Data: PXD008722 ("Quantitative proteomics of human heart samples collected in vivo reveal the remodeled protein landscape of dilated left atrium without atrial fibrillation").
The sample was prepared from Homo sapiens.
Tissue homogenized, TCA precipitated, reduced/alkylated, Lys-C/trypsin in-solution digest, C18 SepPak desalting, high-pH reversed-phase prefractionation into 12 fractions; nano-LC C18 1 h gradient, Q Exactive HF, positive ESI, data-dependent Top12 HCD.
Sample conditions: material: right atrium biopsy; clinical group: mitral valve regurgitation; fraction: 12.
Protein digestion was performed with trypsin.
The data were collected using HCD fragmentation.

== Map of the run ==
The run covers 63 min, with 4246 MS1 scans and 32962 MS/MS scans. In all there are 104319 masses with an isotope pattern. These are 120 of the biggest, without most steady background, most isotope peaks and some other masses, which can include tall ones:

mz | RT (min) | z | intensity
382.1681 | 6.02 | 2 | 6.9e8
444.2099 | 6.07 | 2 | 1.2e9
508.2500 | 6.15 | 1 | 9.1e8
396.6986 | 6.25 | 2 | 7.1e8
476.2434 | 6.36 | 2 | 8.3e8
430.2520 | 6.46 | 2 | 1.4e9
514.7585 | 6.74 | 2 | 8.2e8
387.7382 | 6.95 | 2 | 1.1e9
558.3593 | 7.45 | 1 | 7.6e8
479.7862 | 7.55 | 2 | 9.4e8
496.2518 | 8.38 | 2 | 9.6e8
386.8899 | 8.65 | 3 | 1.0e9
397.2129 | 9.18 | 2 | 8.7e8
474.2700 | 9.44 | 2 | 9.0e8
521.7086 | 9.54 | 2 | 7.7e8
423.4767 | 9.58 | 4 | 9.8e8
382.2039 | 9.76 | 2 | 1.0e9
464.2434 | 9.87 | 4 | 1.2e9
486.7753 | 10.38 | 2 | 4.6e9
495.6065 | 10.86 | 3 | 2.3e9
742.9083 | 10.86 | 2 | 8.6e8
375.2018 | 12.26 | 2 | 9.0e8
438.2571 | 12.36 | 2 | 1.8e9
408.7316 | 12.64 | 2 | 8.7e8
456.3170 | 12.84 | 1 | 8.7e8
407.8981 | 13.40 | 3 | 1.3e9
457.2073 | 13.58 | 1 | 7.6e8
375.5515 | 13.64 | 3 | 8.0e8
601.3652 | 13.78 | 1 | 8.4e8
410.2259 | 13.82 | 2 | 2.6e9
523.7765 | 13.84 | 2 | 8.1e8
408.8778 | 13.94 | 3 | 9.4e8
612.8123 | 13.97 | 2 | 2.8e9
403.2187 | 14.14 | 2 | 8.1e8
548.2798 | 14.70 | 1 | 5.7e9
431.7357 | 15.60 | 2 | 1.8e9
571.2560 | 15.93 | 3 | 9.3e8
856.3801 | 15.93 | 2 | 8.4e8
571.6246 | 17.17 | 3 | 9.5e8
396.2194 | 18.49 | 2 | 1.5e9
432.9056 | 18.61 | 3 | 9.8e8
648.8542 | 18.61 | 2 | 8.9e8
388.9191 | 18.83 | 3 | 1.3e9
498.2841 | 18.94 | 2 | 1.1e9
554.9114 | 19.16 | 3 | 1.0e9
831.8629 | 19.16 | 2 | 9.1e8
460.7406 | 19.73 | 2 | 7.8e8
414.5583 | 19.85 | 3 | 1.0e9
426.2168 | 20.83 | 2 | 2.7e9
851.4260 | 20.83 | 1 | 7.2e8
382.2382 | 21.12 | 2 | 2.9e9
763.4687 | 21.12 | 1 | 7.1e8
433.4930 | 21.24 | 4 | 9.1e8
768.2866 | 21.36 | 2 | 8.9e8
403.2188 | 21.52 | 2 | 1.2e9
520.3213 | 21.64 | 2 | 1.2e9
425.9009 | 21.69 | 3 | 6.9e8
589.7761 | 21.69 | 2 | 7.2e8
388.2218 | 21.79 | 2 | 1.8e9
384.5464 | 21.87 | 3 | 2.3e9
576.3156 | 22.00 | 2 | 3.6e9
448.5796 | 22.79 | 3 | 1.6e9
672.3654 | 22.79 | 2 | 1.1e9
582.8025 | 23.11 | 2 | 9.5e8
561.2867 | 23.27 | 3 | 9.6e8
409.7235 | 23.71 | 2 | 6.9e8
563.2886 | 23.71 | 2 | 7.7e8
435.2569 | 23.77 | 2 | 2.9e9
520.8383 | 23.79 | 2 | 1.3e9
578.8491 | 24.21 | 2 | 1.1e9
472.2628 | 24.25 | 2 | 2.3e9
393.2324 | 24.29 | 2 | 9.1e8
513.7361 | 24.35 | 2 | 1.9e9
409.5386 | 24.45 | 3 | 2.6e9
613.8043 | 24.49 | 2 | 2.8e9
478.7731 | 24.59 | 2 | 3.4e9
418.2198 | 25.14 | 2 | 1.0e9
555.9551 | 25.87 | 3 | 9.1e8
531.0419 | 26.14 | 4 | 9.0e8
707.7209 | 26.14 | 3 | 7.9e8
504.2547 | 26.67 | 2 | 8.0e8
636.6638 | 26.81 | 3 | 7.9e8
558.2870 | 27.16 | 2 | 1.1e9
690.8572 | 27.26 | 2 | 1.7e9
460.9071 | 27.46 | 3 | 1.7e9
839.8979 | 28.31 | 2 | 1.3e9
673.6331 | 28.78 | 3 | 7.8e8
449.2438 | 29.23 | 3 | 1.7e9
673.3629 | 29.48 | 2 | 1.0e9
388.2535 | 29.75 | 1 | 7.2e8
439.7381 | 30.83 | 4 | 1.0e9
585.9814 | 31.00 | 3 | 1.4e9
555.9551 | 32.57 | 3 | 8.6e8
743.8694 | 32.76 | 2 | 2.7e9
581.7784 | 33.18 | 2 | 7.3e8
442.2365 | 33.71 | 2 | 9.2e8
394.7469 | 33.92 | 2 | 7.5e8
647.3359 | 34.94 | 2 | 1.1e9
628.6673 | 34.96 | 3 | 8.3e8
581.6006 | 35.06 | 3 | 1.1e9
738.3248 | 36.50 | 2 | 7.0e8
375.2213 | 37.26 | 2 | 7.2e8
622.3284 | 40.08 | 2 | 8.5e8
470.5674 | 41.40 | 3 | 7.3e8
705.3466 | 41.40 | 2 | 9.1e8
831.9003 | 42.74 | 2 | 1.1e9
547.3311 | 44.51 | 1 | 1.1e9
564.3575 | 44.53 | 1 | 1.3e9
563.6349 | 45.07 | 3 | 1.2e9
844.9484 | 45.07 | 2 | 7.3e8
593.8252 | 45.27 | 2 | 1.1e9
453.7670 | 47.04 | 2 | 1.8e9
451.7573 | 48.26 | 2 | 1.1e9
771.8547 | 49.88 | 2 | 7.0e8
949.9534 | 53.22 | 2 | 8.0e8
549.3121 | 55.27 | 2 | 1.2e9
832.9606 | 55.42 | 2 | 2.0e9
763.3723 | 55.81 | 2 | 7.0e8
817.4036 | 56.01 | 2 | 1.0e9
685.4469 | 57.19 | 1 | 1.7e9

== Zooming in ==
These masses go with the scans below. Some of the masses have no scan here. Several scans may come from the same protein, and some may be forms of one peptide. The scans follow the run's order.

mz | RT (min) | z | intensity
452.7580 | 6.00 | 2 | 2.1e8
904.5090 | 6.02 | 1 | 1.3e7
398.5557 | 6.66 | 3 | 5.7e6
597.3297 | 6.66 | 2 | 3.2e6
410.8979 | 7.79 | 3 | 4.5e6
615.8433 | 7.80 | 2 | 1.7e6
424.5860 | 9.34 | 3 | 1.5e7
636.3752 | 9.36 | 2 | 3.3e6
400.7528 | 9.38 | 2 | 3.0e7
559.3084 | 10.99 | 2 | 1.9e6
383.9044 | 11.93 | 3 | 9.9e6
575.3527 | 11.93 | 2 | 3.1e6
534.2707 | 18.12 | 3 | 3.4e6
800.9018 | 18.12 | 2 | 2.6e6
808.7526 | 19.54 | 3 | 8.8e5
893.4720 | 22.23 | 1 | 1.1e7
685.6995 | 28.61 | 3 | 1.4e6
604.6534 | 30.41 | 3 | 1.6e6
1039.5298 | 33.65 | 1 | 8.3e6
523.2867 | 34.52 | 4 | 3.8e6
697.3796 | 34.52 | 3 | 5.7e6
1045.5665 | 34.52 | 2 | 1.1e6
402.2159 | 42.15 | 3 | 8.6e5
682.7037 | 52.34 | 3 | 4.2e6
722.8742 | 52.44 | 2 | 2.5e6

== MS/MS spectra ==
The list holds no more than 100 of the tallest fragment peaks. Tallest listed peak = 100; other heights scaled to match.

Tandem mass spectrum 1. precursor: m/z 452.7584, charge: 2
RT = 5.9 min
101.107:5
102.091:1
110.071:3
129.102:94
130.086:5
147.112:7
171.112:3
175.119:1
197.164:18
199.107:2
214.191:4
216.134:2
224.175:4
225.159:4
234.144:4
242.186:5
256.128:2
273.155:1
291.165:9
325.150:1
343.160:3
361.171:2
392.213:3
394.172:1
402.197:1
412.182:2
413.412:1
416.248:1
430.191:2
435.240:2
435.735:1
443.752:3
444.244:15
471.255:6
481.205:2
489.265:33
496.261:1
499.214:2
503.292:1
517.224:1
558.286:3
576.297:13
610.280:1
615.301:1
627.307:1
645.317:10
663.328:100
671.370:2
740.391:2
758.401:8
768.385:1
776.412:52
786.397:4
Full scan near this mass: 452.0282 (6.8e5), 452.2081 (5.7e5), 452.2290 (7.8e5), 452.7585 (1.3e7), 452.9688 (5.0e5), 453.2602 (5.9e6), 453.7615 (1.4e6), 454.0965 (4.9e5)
Call: KISSPTGSK
Certainty: secure, 99%
Protein: Prohibitin-2 (PHB2, Q99623)
Annotation: y1+ at 147.112, y2+ at 234.144, y3+ at 291.165, y4+ at 392.213, y5+ at 489.265, y6+ at 576.297, y7+ at 663.328, y8+ at 776.412, b2+ at 242.186, b4+ at 416.248, b7+ at 671.370, b8+ at 758.401, y1-H2O+ at 129.102, y1-NH3+ at 130.086, y2-H2O+ at 216.134, y3-H2O+ at 273.155, y5-H2O+ at 471.255, y6-H2O+ at 558.286, y7-H2O+ at 645.317, b2-H2O+ at 224.175, b2-NH3+ at 225.159, b8-H2O+ at 740.391, a1+ at 101.107, a2+ at 214.191, parent-H2O++ at 443.752, parent-NH3++ at 444.244, int. PT-CO at 171.112, int. PT at 199.107, int. PTG at 256.128, int. SPTG at 343.160

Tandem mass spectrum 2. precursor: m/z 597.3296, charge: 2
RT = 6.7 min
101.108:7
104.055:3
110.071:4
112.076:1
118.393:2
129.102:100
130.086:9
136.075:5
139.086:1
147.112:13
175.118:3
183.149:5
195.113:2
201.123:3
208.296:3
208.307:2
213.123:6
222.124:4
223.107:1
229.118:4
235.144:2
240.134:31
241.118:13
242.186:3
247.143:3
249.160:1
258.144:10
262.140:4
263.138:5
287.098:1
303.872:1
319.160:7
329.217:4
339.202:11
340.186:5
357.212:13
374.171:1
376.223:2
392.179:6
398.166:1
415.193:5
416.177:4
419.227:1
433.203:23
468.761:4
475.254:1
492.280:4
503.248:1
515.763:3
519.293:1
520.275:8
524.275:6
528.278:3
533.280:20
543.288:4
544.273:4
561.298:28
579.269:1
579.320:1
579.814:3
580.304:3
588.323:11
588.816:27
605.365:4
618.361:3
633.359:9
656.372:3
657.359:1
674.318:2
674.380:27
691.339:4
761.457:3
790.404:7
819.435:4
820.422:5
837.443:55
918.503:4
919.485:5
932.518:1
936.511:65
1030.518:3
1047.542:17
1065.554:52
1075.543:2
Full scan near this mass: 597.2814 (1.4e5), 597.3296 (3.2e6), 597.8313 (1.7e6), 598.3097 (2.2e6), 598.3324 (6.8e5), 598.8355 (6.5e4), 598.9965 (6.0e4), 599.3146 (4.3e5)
Call: KEVYIKNGDK
Certainty: secure, 99%
Protein: Complement factor B (CFB, P00751)
Annotation: y1+ at 147.112, y2+ at 262.140, y3+ at 319.160, y4+ at 433.203, y5+ at 561.298, y6+ at 674.380, y7+ at 837.443, y7++ at 419.227, y8+ at 936.511, y8++ at 468.761, y9+ at 1065.554, y9++ at 533.280, b2+ at 258.144, b3+ at 357.212, b4+ at 520.275, b5+ at 633.359, b6+ at 761.457, b8+ at 932.518, b9+ at 1047.542, b9++ at 524.275, y1-H2O+ at 129.102, y1-NH3+ at 130.086, y4-H2O+ at 415.193, y4-NH3+ at 416.177, y5-H2O+ at 543.288, y5-NH3+ at 544.273, y6-H2O+ at 656.372, y6-NH3+ at 657.359, y7-H2O+ at 819.435, y7-NH3+ at 820.422, y8-H2O+ at 918.503, y8-NH3+ at 919.485, b2-H2O+ at 240.134, b2-NH3+ at 241.118, b3-H2O+ at 339.202, b3-NH3+ at 340.186, b4-NH3+ at 503.248, b9-NH3+ at 1030.518, b9-NH3++ at 515.763, a1+ at 101.108, a3+ at 329.217, a4+ at 492.280, a5+ at 605.365, parent-H2O++ at 588.323, parent-NH3++ at 588.816, int. EV-CO at 201.123, int. EV at 229.118, int. VY-CO at 235.144, int. IK at 242.186, int. VY at 263.138, int. NGD at 287.098, int. EVY-H2O at 374.171, int. VYI at 376.223, int. EVY at 392.179, int. YIKN at 519.293, imm(Y) at 136.075

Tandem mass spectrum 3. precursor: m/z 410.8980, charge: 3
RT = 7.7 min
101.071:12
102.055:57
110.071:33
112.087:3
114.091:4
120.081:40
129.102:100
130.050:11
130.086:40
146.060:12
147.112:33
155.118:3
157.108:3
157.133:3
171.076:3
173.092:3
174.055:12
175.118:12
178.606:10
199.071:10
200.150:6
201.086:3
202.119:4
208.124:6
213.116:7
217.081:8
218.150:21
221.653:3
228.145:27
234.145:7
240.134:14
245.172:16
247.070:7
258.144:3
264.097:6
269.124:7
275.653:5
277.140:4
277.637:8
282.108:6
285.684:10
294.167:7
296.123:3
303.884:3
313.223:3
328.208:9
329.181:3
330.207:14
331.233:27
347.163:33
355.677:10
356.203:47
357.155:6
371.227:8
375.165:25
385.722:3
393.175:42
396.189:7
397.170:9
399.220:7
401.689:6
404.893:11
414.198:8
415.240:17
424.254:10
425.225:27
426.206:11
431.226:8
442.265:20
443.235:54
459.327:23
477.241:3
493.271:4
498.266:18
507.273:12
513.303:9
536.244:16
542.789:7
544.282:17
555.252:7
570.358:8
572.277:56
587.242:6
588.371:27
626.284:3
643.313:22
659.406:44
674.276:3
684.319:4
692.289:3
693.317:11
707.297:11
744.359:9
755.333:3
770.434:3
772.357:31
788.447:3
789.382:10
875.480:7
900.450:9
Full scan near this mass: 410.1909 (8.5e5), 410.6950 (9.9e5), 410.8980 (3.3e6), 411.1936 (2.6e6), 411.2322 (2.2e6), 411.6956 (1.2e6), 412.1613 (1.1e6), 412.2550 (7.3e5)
Call: RAQSEAEKLAK
Certainty: secure, 99%
Protein: Moesin (MSN, P26038)
Annotation: y1+ at 147.112, y2+ at 218.150, y3+ at 331.233, y4+ at 459.327, y5+ at 588.371, y6+ at 659.406, y6++ at 330.207, y7+ at 788.447, y8+ at 875.480, b2+ at 228.145, b3+ at 356.203, b3++ at 178.606, b4+ at 443.235, b5+ at 572.277, b6+ at 643.313, b7+ at 772.357, b8+ at 900.450, b9++ at 507.273, b10++ at 542.789, y1-H2O+ at 129.102, y1-NH3+ at 130.086, y3-H2O+ at 313.223, y4-NH3++ at 221.653, y5-H2O+ at 570.358, y5-H2O++ at 285.684, y7-H2O+ at 770.434, y7-H2O++ at 385.722, y9-H2O++ at 493.271, b4-H2O+ at 425.225, b4-NH3+ at 426.206, b4-H2O++ at 213.116, b5-NH3+ at 555.252, b5-H2O++ at 277.637, b6-NH3+ at 626.284, b7-NH3+ at 755.333, b9-H2O++ at 498.266, a2+ at 200.150, a3+ at 328.208, a4+ at 415.240, a5+ at 544.282, a7+ at 744.359, parent-H2O+++ at 404.893, int. EA-CO at 173.092, int. SE-H2O at 199.071, int. EA at 201.086, int. SE at 217.081, int. EK-H2O at 240.134, int. EK at 258.144, int. AEK at 329.181, int. EKL at 371.227, int. AEKL at 442.265, imm(Q) at 101.071, imm(E) at 102.055, imm(R-NH3) at 112.087

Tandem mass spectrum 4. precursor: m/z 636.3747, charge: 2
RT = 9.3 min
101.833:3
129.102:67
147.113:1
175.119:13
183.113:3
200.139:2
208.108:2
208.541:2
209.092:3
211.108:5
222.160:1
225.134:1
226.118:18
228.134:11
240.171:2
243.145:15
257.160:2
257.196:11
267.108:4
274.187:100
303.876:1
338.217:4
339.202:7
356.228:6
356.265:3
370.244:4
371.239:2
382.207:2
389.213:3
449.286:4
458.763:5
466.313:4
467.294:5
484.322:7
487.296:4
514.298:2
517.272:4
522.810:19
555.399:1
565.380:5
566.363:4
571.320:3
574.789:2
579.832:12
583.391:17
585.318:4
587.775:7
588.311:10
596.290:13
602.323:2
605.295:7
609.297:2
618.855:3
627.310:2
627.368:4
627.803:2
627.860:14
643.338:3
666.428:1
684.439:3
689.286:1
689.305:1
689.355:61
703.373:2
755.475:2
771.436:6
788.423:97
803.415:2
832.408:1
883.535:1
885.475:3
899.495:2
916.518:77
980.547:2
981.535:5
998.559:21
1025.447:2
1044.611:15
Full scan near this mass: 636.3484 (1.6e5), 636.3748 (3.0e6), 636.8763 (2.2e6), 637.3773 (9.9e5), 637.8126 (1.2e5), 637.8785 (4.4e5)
Call: LNKKVTAQDVR
Certainty: secure, 99%
Protein: Moesin (MSN, P26038)
Annotation: y1+ at 175.119, y2+ at 274.187, y3+ at 389.213, y4+ at 517.272, y5+ at 588.311, y6+ at 689.355, y7+ at 788.423, y8+ at 916.518, y8++ at 458.763, y9+ at 1044.611, y9++ at 522.810, y10++ at 579.832, b2+ at 228.134, b3+ at 356.228, b4+ at 484.322, b5+ at 583.391, b6+ at 684.439, b7+ at 755.475, b8+ at 883.535, b9+ at 998.559, y2-NH3+ at 257.160, y8-NH3+ at 899.495, y9-NH3++ at 514.298, y10-NH3++ at 571.320, b2-NH3+ at 211.108, b3-H2O+ at 338.217, b3-NH3+ at 339.202, b4-H2O+ at 466.313, b4-NH3+ at 467.294, b5-H2O+ at 565.380, b5-NH3+ at 566.363, b6-H2O+ at 666.428, b9-H2O+ at 980.547, b9-NH3+ at 981.535, a2+ at 200.139, a5+ at 555.399, parent-H2O++ at 627.368, parent-NH3++ at 627.860, int. NK at 243.145, int. KK at 257.196, int. KKV at 356.265, int. NKK at 371.239

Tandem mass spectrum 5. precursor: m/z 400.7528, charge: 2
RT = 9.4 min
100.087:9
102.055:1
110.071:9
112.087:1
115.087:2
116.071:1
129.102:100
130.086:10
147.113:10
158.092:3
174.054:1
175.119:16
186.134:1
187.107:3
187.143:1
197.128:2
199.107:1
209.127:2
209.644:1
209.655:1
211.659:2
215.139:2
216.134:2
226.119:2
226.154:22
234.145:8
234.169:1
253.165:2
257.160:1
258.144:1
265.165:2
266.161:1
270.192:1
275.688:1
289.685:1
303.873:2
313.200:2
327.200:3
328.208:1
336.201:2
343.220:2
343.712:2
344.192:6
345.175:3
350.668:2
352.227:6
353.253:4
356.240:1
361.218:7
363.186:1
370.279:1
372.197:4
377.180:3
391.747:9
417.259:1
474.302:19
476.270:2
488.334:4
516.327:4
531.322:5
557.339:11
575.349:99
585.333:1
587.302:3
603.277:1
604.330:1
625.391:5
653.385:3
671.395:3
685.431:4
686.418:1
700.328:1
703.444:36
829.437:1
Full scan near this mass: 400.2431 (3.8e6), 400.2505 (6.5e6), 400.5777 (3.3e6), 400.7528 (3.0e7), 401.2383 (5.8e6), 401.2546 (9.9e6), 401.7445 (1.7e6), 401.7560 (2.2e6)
Call: PKTISVR
Certainty: secure, 99%
Protein: Moesin (MSN, P26038)
Annotation: y1+ at 175.119, y3+ at 361.218, y4+ at 474.302, y5+ at 575.349, y6+ at 703.444, y6++ at 352.227, b2+ at 226.154, b3+ at 327.200, y1-NH3+ at 158.092, y2-NH3+ at 257.160, y3-NH3+ at 344.192, y5-H2O+ at 557.339, y6-H2O+ at 685.431, y6-NH3+ at 686.418, y6-H2O++ at 343.220, y6-NH3++ at 343.712, b2-NH3+ at 209.127, parent-H2O++ at 391.747, int. SV at 187.107, int. TI-CO at 187.143, int. TI-H2O at 197.128, int. TI at 215.139, imm(R-NH3) at 112.087
Probably co-isolated: KKIPQQLESK [z=3] - y1+ at 147.113, y2+ at 234.145, y3+ at 363.186, b3+ at 370.279, y4+ at 476.270, y5+ at 604.330, y7+ at 829.437

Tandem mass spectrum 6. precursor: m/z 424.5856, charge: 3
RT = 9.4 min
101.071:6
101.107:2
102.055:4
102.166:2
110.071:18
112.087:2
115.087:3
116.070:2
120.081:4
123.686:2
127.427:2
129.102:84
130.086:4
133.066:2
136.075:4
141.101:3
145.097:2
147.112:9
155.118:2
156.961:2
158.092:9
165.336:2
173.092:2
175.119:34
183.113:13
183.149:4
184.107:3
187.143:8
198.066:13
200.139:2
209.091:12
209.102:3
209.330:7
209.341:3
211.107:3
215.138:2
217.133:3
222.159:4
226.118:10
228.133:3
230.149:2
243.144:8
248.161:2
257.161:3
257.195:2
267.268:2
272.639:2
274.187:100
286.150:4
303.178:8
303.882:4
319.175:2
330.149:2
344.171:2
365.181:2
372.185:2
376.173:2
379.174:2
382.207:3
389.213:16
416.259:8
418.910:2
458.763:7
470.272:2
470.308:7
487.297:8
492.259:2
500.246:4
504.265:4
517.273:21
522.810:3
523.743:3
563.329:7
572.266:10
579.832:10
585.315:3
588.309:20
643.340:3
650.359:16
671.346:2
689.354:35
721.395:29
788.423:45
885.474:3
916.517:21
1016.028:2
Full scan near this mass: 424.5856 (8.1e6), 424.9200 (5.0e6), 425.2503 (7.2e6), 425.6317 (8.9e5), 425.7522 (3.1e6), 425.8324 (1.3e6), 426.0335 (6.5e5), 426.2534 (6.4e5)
The same neutral mass as scan 4, at another charge and at about the same time. The peaks in common include scan 4's y4+, y5+, y6+, y7+, y8+, y8++, y9++ and y10++.
Call: LNKKVTAQDVR
Certainty: secure, 99%
Protein: Moesin (MSN, P26038)
Annotation: y1+ at 175.119, y2+ at 274.187, y3+ at 389.213, y4+ at 517.273, y5+ at 588.309, y6+ at 689.354, y7+ at 788.423, y8+ at 916.517, y8++ at 458.763, y9++ at 522.810, y10++ at 579.832, b2+ at 228.133, y1-NH3+ at 158.092, y2-NH3+ at 257.161, y3-NH3+ at 372.185, y4-NH3+ at 500.246, y6-H2O+ at 671.346, b2-NH3+ at 211.107, a2+ at 200.139, parent-NH3+++ at 418.910, int. TA-CO at 145.097, int. TA at 173.092, int. NK at 243.144, int. KK at 257.195, int. NKKV at 470.308, imm(Q) at 101.071, imm(K) at 101.107, imm(R-NH3) at 112.087

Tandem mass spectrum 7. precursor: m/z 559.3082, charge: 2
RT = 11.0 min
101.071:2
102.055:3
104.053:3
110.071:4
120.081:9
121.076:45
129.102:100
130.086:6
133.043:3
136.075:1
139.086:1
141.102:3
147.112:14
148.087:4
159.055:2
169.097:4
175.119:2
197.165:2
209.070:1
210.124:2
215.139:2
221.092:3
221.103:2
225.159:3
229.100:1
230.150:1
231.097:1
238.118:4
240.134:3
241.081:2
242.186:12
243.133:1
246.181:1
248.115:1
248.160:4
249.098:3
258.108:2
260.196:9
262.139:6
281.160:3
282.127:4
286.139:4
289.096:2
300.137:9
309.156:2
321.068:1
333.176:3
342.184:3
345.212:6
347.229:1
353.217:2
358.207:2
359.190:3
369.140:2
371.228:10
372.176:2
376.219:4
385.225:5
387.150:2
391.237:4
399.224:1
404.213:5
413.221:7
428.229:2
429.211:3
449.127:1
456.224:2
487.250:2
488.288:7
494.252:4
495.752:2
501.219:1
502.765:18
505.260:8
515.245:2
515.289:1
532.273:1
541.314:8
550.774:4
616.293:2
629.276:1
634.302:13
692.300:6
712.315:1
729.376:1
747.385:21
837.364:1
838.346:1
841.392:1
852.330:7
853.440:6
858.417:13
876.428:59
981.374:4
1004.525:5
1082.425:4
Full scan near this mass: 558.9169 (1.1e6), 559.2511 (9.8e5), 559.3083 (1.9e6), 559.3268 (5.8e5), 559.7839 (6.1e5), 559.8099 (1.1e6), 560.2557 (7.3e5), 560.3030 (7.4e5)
Call: LKQ(+0.98)IEEQTK
Certainty: secure, 99%
Protein: Moesin (MSN, P26038)
Annotation: y1+ at 147.112, y2+ at 248.160, y3+ at 376.219, y4+ at 505.260, y5+ at 634.302, y6+ at 747.385, y7+ at 876.428, y8+ at 1004.525, y8++ at 502.765, b2+ at 242.186, b3+ at 371.228, y1-H2O+ at 129.102, y1-NH3+ at 130.086, y2-H2O+ at 230.150, y3-H2O+ at 358.207, y3-NH3+ at 359.190, y4-H2O+ at 487.250, y5-H2O+ at 616.293, y6-H2O+ at 729.376, y7-H2O+ at 858.417, y8-NH3++ at 494.252, b2-NH3+ at 225.159, b3-H2O+ at 353.217, int. EEQ-H2O at 369.140, int. Q(+0.98)IE at 372.176, int. EEQ at 387.150, int. Q(+0.98)IEE at 501.219, imm(Q) at 101.071, imm(E) at 102.055

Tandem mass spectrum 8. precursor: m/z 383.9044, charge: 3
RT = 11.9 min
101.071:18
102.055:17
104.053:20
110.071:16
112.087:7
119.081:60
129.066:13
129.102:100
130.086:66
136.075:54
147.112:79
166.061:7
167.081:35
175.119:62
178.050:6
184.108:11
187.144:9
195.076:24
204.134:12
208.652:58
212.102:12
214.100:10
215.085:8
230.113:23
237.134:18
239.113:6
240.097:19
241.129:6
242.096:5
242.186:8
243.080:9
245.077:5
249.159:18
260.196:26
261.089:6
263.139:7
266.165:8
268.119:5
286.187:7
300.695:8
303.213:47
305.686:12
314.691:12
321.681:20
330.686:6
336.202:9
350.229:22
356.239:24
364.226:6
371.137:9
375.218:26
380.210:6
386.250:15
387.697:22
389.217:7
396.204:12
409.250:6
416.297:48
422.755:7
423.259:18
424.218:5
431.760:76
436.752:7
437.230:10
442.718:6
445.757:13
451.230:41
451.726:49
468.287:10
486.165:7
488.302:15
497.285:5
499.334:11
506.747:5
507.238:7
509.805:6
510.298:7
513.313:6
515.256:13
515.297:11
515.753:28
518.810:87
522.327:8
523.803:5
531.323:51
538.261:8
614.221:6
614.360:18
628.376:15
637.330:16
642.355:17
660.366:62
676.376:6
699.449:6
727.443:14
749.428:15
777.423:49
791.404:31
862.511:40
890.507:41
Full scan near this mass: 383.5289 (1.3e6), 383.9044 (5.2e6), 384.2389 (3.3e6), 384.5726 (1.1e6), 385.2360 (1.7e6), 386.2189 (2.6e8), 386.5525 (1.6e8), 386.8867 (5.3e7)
Call: LTRKEVYIK
Certainty: secure, 99%
Protein: Complement factor B (CFB, P00751)
Annotation: y1+ at 147.112, y2+ at 260.196, y3+ at 423.259, y4+ at 522.327, y7++ at 468.287, y8++ at 518.810, b4+ at 499.334, b5+ at 628.376, b5++ at 314.691, b6+ at 727.443, b6++ at 364.226, b7+ at 890.507, b7++ at 445.757, y1-H2O+ at 129.102, y1-NH3+ at 130.086, y2-H2O+ at 242.186, y8-H2O++ at 509.805, y8-NH3++ at 510.298, b5-H2O++ at 305.686, b7-H2O++ at 436.752, a2+ at 187.144, a6+ at 699.449, a7+ at 862.511, int. TRK at 386.250, int. RKEV at 513.313, imm(E) at 102.055, imm(R-NH3) at 112.087, imm(Y) at 136.075

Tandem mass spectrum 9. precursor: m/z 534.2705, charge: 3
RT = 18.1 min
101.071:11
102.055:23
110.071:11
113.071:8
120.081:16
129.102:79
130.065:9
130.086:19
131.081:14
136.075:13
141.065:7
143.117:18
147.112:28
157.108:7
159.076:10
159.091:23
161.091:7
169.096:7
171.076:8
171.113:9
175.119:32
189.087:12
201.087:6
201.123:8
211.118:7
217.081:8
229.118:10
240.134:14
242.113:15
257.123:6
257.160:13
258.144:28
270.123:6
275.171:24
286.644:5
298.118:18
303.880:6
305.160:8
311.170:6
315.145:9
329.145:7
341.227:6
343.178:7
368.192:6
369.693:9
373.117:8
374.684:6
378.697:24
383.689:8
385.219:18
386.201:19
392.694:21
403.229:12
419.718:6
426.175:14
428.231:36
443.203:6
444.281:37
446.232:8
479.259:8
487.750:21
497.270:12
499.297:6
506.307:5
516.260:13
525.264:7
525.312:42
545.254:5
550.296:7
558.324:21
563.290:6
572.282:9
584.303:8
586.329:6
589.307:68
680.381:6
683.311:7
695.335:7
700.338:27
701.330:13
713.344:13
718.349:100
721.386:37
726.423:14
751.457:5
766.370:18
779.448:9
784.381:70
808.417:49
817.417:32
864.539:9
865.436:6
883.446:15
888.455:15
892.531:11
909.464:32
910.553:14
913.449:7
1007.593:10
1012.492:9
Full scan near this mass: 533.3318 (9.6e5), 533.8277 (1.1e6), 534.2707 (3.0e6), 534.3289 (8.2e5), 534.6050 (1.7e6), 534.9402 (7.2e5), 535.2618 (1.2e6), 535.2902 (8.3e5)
Call: (-17.03)-QKKESEAVEWQQK
Certainty: secure, 99%
Protein: Moesin (MSN, P26038)
Annotation: y1+ at 147.112, y2+ at 275.171, y3+ at 403.229, y4+ at 589.307, y5+ at 718.349, y6+ at 817.417, y7+ at 888.455, b2+ at 240.134, b4+ at 497.270, b5+ at 584.303, b6+ at 713.344, b7+ at 784.381, b7++ at 392.694, b8+ at 883.446, b9+ at 1012.492, y1-H2O+ at 129.102, y1-NH3+ at 130.086, y2-H2O+ at 257.160, y2-NH3+ at 258.144, y3-H2O+ at 385.219, y3-NH3+ at 386.201, y4-NH3+ at 572.282, y4-NH3++ at 286.644, y5-H2O+ at 700.338, y5-NH3+ at 701.330, b4-H2O+ at 479.259, b6-H2O+ at 695.335, b7-H2O+ at 766.370, b7-H2O++ at 383.689, b8-H2O+ at 865.436, int. WQQ at 443.203, imm(Q) at 101.071, imm(E) at 102.055, imm(W) at 159.091
Probably co-isolated: RAIPNQVIR [z=2] - y1+ at 175.119, b3+ at 341.227, b6+ at 680.381, y6+ at 726.423, b7+ at 779.448, b8+ at 892.531

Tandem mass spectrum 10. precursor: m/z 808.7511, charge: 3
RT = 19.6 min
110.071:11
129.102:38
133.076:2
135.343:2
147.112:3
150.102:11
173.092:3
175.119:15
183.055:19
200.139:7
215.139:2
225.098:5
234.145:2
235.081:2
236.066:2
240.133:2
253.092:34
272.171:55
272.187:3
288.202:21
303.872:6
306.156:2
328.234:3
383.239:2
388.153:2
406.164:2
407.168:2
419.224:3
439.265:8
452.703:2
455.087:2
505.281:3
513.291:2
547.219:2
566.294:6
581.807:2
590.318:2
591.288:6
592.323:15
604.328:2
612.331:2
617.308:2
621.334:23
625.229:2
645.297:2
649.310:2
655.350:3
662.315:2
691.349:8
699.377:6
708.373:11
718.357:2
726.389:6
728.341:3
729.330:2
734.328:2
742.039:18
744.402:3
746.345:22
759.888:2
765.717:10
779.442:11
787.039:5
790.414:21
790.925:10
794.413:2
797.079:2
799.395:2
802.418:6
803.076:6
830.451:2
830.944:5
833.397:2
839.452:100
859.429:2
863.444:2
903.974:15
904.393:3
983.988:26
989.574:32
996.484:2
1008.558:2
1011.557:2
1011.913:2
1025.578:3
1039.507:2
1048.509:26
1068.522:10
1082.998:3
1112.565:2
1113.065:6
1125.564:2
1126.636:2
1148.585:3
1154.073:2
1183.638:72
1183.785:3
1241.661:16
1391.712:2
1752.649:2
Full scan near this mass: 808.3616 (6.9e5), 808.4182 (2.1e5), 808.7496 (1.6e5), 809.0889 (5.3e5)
Call: KAKEC(+57.02)EPPSAGAAVTARPGQEIR via the M+1 peak
Certainty: probable, 85%
Protein: Endoplasmic reticulum junction formation protein lunapark (LNPK, Q9C0E8)
Annotation: y1+ at 175.119, y2+ at 288.202, y6+ at 699.377, y10+ at 1126.636, y16++ at 790.925, y17++ at 839.452, y18++ at 903.974, y19++ at 983.988, y20++ at 1048.509, y21++ at 1112.565, y21+++ at 742.039, y22+++ at 765.717, b2+ at 200.139, b3+ at 328.234, b5+ at 617.308, b6+ at 746.345, b13++ at 649.310, b21++ at 1068.522, y9-H2O++ at 505.281, y17-H2O++ at 830.451, y17-NH3++ at 830.944, y20-H2O++ at 1039.507, b4-H2O+ at 439.265, b6-H2O+ at 728.341, a6+ at 718.357, parent-H2O+++ at 802.418, int. KEC(+57.02)E at 547.219, y21++ M+1 at 1113.065

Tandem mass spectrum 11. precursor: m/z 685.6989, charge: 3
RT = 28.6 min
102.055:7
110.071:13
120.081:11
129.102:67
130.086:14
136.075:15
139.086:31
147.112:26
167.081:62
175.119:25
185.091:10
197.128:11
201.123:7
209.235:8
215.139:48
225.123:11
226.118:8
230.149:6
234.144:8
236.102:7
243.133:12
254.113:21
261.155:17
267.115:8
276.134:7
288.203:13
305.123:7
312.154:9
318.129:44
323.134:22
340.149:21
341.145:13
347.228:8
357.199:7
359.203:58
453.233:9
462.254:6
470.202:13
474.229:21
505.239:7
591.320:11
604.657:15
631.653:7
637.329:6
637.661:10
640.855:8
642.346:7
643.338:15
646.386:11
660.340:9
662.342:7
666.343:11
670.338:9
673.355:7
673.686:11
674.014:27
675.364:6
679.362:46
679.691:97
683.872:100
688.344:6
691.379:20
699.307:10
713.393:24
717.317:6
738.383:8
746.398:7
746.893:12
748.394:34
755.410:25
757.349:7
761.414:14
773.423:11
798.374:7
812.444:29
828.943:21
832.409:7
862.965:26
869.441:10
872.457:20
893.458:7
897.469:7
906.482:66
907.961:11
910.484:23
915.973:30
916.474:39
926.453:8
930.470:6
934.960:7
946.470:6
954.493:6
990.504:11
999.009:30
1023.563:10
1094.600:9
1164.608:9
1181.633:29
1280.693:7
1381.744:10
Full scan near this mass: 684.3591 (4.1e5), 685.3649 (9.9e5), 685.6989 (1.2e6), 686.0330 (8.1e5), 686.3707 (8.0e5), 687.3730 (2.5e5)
Call: ELSTKEPGRTLEPQELAR via the M+1 peak
Certainty: probable, 90%
Protein: Ataxin-2-like protein (ATXN2L, Q8WWM7)
Annotation: y1+ at 175.119, y6+ at 713.393, y6++ at 357.199, y12++ at 683.872, y13++ at 748.394, y14++ at 812.444, y15++ at 862.965, y16++ at 906.482, y16+++ at 604.657, y17+++ at 642.346, b2+ at 243.133, b6+ at 688.344, y12-NH3++ at 675.364, y16-H2O++ at 897.469, b2-H2O+ at 225.123, b3-H2O+ at 312.154, b6-H2O+ at 670.338, b12-H2O++ at 662.342, a1+ at 102.055, a2+ at 215.139, parent-H2O+++ at 679.362, parent-NH3+++ at 679.691

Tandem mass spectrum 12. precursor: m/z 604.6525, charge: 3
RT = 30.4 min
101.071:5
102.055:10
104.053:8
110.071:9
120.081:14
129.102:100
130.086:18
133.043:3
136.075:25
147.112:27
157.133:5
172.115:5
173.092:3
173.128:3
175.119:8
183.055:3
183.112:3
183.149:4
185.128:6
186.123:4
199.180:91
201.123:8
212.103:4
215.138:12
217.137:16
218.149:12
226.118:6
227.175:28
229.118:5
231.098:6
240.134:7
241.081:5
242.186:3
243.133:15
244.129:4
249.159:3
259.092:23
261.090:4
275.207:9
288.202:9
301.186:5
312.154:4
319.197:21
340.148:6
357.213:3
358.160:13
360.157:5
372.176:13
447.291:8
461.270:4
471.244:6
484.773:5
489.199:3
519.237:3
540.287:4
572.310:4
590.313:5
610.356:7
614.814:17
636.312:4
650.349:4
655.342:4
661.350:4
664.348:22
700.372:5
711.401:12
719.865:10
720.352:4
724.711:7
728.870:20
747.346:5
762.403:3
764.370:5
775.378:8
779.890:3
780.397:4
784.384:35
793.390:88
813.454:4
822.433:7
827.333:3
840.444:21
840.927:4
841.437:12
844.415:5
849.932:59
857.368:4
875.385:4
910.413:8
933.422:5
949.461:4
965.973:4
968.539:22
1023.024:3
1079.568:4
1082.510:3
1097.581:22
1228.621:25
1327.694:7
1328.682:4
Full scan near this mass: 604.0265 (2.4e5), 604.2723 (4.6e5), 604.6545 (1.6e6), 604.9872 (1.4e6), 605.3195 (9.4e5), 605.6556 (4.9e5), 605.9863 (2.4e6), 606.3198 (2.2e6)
Call: ILEEVMEKETYKTAK
Certainty: secure, 99%
Protein: Endoplasmic reticulum junction formation protein lunapark (LNPK, Q9C0E8)
Annotation: y1+ at 147.112, y2+ at 218.149, y3+ at 319.197, y4+ at 447.291, y5+ at 610.356, y6+ at 711.401, y7+ at 840.444, y8+ at 968.539, y8++ at 484.773, y9+ at 1097.581, y10+ at 1228.621, y10++ at 614.814, y11+ at 1327.694, y11++ at 664.348, y12++ at 728.870, y13++ at 793.390, y14++ at 849.932, b2+ at 227.175, b7+ at 844.415, y1-H2O+ at 129.102, y1-NH3+ at 130.086, y2-NH3+ at 201.123, y3-H2O+ at 301.186, y7-H2O+ at 822.433, y9-H2O+ at 1079.568, y9-H2O++ at 540.287, y11-H2O++ at 655.342, y12-H2O++ at 719.865, y12-NH3++ at 720.352, y13-H2O++ at 784.384, y14-H2O++ at 840.927, a2+ at 199.180, int. TA at 173.092, int. LE-CO at 215.138, int. EV at 229.118, int. ET at 231.098, int. EE-H2O at 241.081, int. LE at 243.133, int. EE at 259.092, int. ME at 261.090, int. EEV-H2O at 340.148, int. EEV at 358.160, int. EVM at 360.157, int. LEE at 372.176, int. LEEV at 471.244, int. EEVM at 489.199, imm(E) at 102.055, imm(M) at 104.053, imm(Y) at 136.075

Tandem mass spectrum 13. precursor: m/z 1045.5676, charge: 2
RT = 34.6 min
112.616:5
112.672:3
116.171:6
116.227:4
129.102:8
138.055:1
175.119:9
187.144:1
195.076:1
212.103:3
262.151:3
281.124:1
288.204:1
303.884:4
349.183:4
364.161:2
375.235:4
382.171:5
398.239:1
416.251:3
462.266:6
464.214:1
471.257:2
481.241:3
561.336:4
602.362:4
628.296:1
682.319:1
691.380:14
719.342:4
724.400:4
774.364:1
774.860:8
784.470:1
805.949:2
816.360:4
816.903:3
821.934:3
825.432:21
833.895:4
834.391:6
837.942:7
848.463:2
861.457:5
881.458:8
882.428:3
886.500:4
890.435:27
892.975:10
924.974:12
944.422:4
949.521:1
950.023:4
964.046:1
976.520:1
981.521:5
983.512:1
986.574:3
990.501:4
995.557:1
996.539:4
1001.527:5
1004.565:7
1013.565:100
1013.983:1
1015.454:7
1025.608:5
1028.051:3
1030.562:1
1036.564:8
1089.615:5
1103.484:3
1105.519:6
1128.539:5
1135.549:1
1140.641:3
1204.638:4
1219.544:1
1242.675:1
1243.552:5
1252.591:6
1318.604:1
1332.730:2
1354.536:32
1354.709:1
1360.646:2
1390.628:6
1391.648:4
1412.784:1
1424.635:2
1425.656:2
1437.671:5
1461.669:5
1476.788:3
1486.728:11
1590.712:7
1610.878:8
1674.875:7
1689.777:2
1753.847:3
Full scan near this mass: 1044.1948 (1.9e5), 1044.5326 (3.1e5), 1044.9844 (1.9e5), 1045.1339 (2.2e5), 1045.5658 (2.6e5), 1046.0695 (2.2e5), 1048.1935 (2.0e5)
Against scan 1, this peptide measures about 1185.62 Da heavier. Shared peaks include that scan's b4+. Moved by the same mass: scan 1's y1+ to 1332.730 (y11+ here), y3+ to 1476.788 (y13+ here), y5+ to 1674.875 (y15+ here).
Call: KISSPTGSKDLQM(+15.99)VNISLR
Certainty: secure, 99%
Protein: Prohibitin-2 (PHB2, Q99623)
Annotation: y1+ at 175.119, y2+ at 288.204, y3+ at 375.235, y5+ at 602.362, y7+ at 848.463, y8+ at 976.520, y9+ at 1089.615, y10+ at 1204.638, y11+ at 1332.730, y13+ at 1476.788, y15+ at 1674.875, y15++ at 837.942, y16++ at 881.458, y17++ at 924.974, y18++ at 981.521, b4+ at 416.251, b9+ at 886.500, b10+ at 1001.527, b12+ at 1242.675, y7-CH4SO+ at 784.470, y9-CH4SO+ at 1025.608, y10-CH4SO+ at 1140.641, y13-CH4SO+ at 1412.784, y15-CH4SO+ at 1610.878, y15-CH4SO++ at 805.949, b4-H2O+ at 398.239, b10-H2O+ at 983.512, b17-H2O++ at 892.975, b18-H2O++ at 949.521, parent-CH4SO++ at 1013.565, parent-H2O++ at 1036.564

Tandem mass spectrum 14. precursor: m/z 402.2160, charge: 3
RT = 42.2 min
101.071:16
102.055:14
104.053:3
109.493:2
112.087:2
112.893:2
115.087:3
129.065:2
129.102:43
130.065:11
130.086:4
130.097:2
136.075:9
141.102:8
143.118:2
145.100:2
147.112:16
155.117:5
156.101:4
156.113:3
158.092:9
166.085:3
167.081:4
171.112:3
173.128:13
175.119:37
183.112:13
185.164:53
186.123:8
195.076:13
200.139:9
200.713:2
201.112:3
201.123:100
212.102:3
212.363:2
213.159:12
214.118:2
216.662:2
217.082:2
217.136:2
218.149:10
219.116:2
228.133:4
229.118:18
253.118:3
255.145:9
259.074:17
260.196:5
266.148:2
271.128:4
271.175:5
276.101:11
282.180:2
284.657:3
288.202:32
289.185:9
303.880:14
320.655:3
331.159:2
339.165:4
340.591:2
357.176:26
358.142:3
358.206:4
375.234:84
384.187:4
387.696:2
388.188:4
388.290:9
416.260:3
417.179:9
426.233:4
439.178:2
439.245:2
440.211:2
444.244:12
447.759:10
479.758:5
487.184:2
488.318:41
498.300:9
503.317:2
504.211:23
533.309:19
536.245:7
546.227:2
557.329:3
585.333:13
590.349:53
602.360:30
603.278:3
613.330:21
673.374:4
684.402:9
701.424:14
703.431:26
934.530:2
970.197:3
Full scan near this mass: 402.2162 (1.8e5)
Compared with scan 13, this peptide measures about 885.49 Da lighter. The peaks in common include that scan's y1+, y2+, y3+ and y5+. Moved by the same mass: scan 13's b12+ to 357.176 (b3+ here).
Call: DLQM(+15.99)VNISLR
Certainty: secure, 99%
Protein: Prohibitin-2 (PHB2, Q99623)
Annotation: y1+ at 175.119, y2+ at 288.202, y3+ at 375.234, y4+ at 488.318, y5+ at 602.360, y6+ at 701.424, b2+ at 229.118, b3+ at 357.176, b4+ at 504.211, b5+ at 603.278, y1-NH3+ at 158.092, y2-NH3+ at 271.175, y3-NH3+ at 358.206, y5-NH3+ at 585.333, y6-NH3+ at 684.402, y8-H2O++ at 479.758, b3-H2O+ at 339.165, b4-CH4SO+ at 440.211, b4-NH3+ at 487.184, a2+ at 201.123, int. VN-CO at 186.123, int. NI-CO at 200.139, int. VN at 214.118, int. NI at 228.133, int. QM(+15.99) at 276.101, imm(Q) at 101.071, imm(M) at 104.053, imm(R-NH3) at 112.087

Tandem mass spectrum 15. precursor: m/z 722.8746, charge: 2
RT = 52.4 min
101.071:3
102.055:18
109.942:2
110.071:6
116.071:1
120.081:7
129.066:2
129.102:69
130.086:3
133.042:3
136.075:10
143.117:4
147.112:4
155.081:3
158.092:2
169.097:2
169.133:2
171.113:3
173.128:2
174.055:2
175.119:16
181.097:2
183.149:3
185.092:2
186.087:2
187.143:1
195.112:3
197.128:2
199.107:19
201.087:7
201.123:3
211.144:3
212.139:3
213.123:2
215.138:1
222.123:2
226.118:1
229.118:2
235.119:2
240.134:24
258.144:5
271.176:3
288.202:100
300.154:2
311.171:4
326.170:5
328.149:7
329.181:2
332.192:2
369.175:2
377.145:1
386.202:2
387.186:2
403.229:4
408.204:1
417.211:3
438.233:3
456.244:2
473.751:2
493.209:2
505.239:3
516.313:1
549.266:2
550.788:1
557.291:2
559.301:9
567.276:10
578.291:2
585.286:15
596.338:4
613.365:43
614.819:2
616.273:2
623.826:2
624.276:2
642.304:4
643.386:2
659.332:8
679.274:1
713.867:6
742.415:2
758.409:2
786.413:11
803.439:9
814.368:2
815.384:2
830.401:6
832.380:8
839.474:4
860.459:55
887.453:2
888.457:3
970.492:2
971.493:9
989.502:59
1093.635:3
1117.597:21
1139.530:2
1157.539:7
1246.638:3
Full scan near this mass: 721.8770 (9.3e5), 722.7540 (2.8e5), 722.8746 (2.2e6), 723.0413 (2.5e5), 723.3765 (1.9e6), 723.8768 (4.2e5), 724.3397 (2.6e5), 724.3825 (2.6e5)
Call: unknown

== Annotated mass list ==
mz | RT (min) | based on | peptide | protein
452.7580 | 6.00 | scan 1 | KISSPTGSK | PHB2
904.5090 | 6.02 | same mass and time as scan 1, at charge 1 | KISSPTGSK | PHB2
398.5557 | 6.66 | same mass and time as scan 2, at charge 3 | KEVYIKNGDK | CFB
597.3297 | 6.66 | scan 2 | KEVYIKNGDK | CFB
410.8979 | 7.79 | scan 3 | RAQSEAEKLAK | MSN
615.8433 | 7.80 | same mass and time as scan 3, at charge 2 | RAQSEAEKLAK | MSN
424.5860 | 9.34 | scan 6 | LNKKVTAQDVR | MSN
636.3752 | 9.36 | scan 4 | LNKKVTAQDVR | MSN
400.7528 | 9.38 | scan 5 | PKTISVR | MSN
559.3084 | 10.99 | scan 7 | LKQ(+0.98)IEEQTK | MSN
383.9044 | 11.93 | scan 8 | LTRKEVYIK | CFB
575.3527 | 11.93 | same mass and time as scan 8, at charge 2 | LTRKEVYIK | CFB
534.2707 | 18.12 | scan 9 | (-17.03)-QKKESEAVEWQQK | MSN
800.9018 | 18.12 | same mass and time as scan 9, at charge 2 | (-17.03)-QKKESEAVEWQQK | MSN
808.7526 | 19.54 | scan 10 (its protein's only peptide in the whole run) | KAKEC(+57.02)EPPSAGAAVTARPGQEIR via the M+1 peak | LNPK (rests on one peptide)
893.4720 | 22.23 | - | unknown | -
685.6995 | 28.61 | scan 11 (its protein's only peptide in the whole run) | ELSTKEPGRTLEPQELAR via the M+1 peak | ATXN2L (rests on one peptide)
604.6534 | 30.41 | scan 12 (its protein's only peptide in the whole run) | ILEEVMEKETYKTAK | LNPK (rests on one peptide)
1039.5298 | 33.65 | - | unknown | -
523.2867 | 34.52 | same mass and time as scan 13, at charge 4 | KISSPTGSKDLQM(+15.99)VNISLR | PHB2
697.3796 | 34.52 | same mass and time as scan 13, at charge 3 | KISSPTGSKDLQM(+15.99)VNISLR | PHB2
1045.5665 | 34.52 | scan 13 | KISSPTGSKDLQM(+15.99)VNISLR | PHB2
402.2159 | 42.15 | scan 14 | DLQM(+15.99)VNISLR | PHB2
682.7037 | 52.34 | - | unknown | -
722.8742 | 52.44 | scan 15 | unknown | -

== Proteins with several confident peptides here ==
- Scans 1, 13 and 14: 3 peptides of Prohibitin-2 (PHB2, Q99623). These scans cover residues 89-107 of its 299 residues.
- Scans 2 and 8: 2 peptides of Complement factor B (CFB, P00751). These scans cover residues 640-652 of its 764 residues.
- Scans 3, 4, 5, 6, 7 and 9: 5 peptides of Moesin (MSN, P26038). These scans cover residues 2-8, 61-71, 351-359, 381-391 and 436-448 of its 577 residues.
- Scans 10 and 12: 2 peptides of Endoplasmic reticulum junction formation protein lunapark (LNPK, Q9C0E8). These scans cover residues 119-133 and 145-167 of its 428 residues.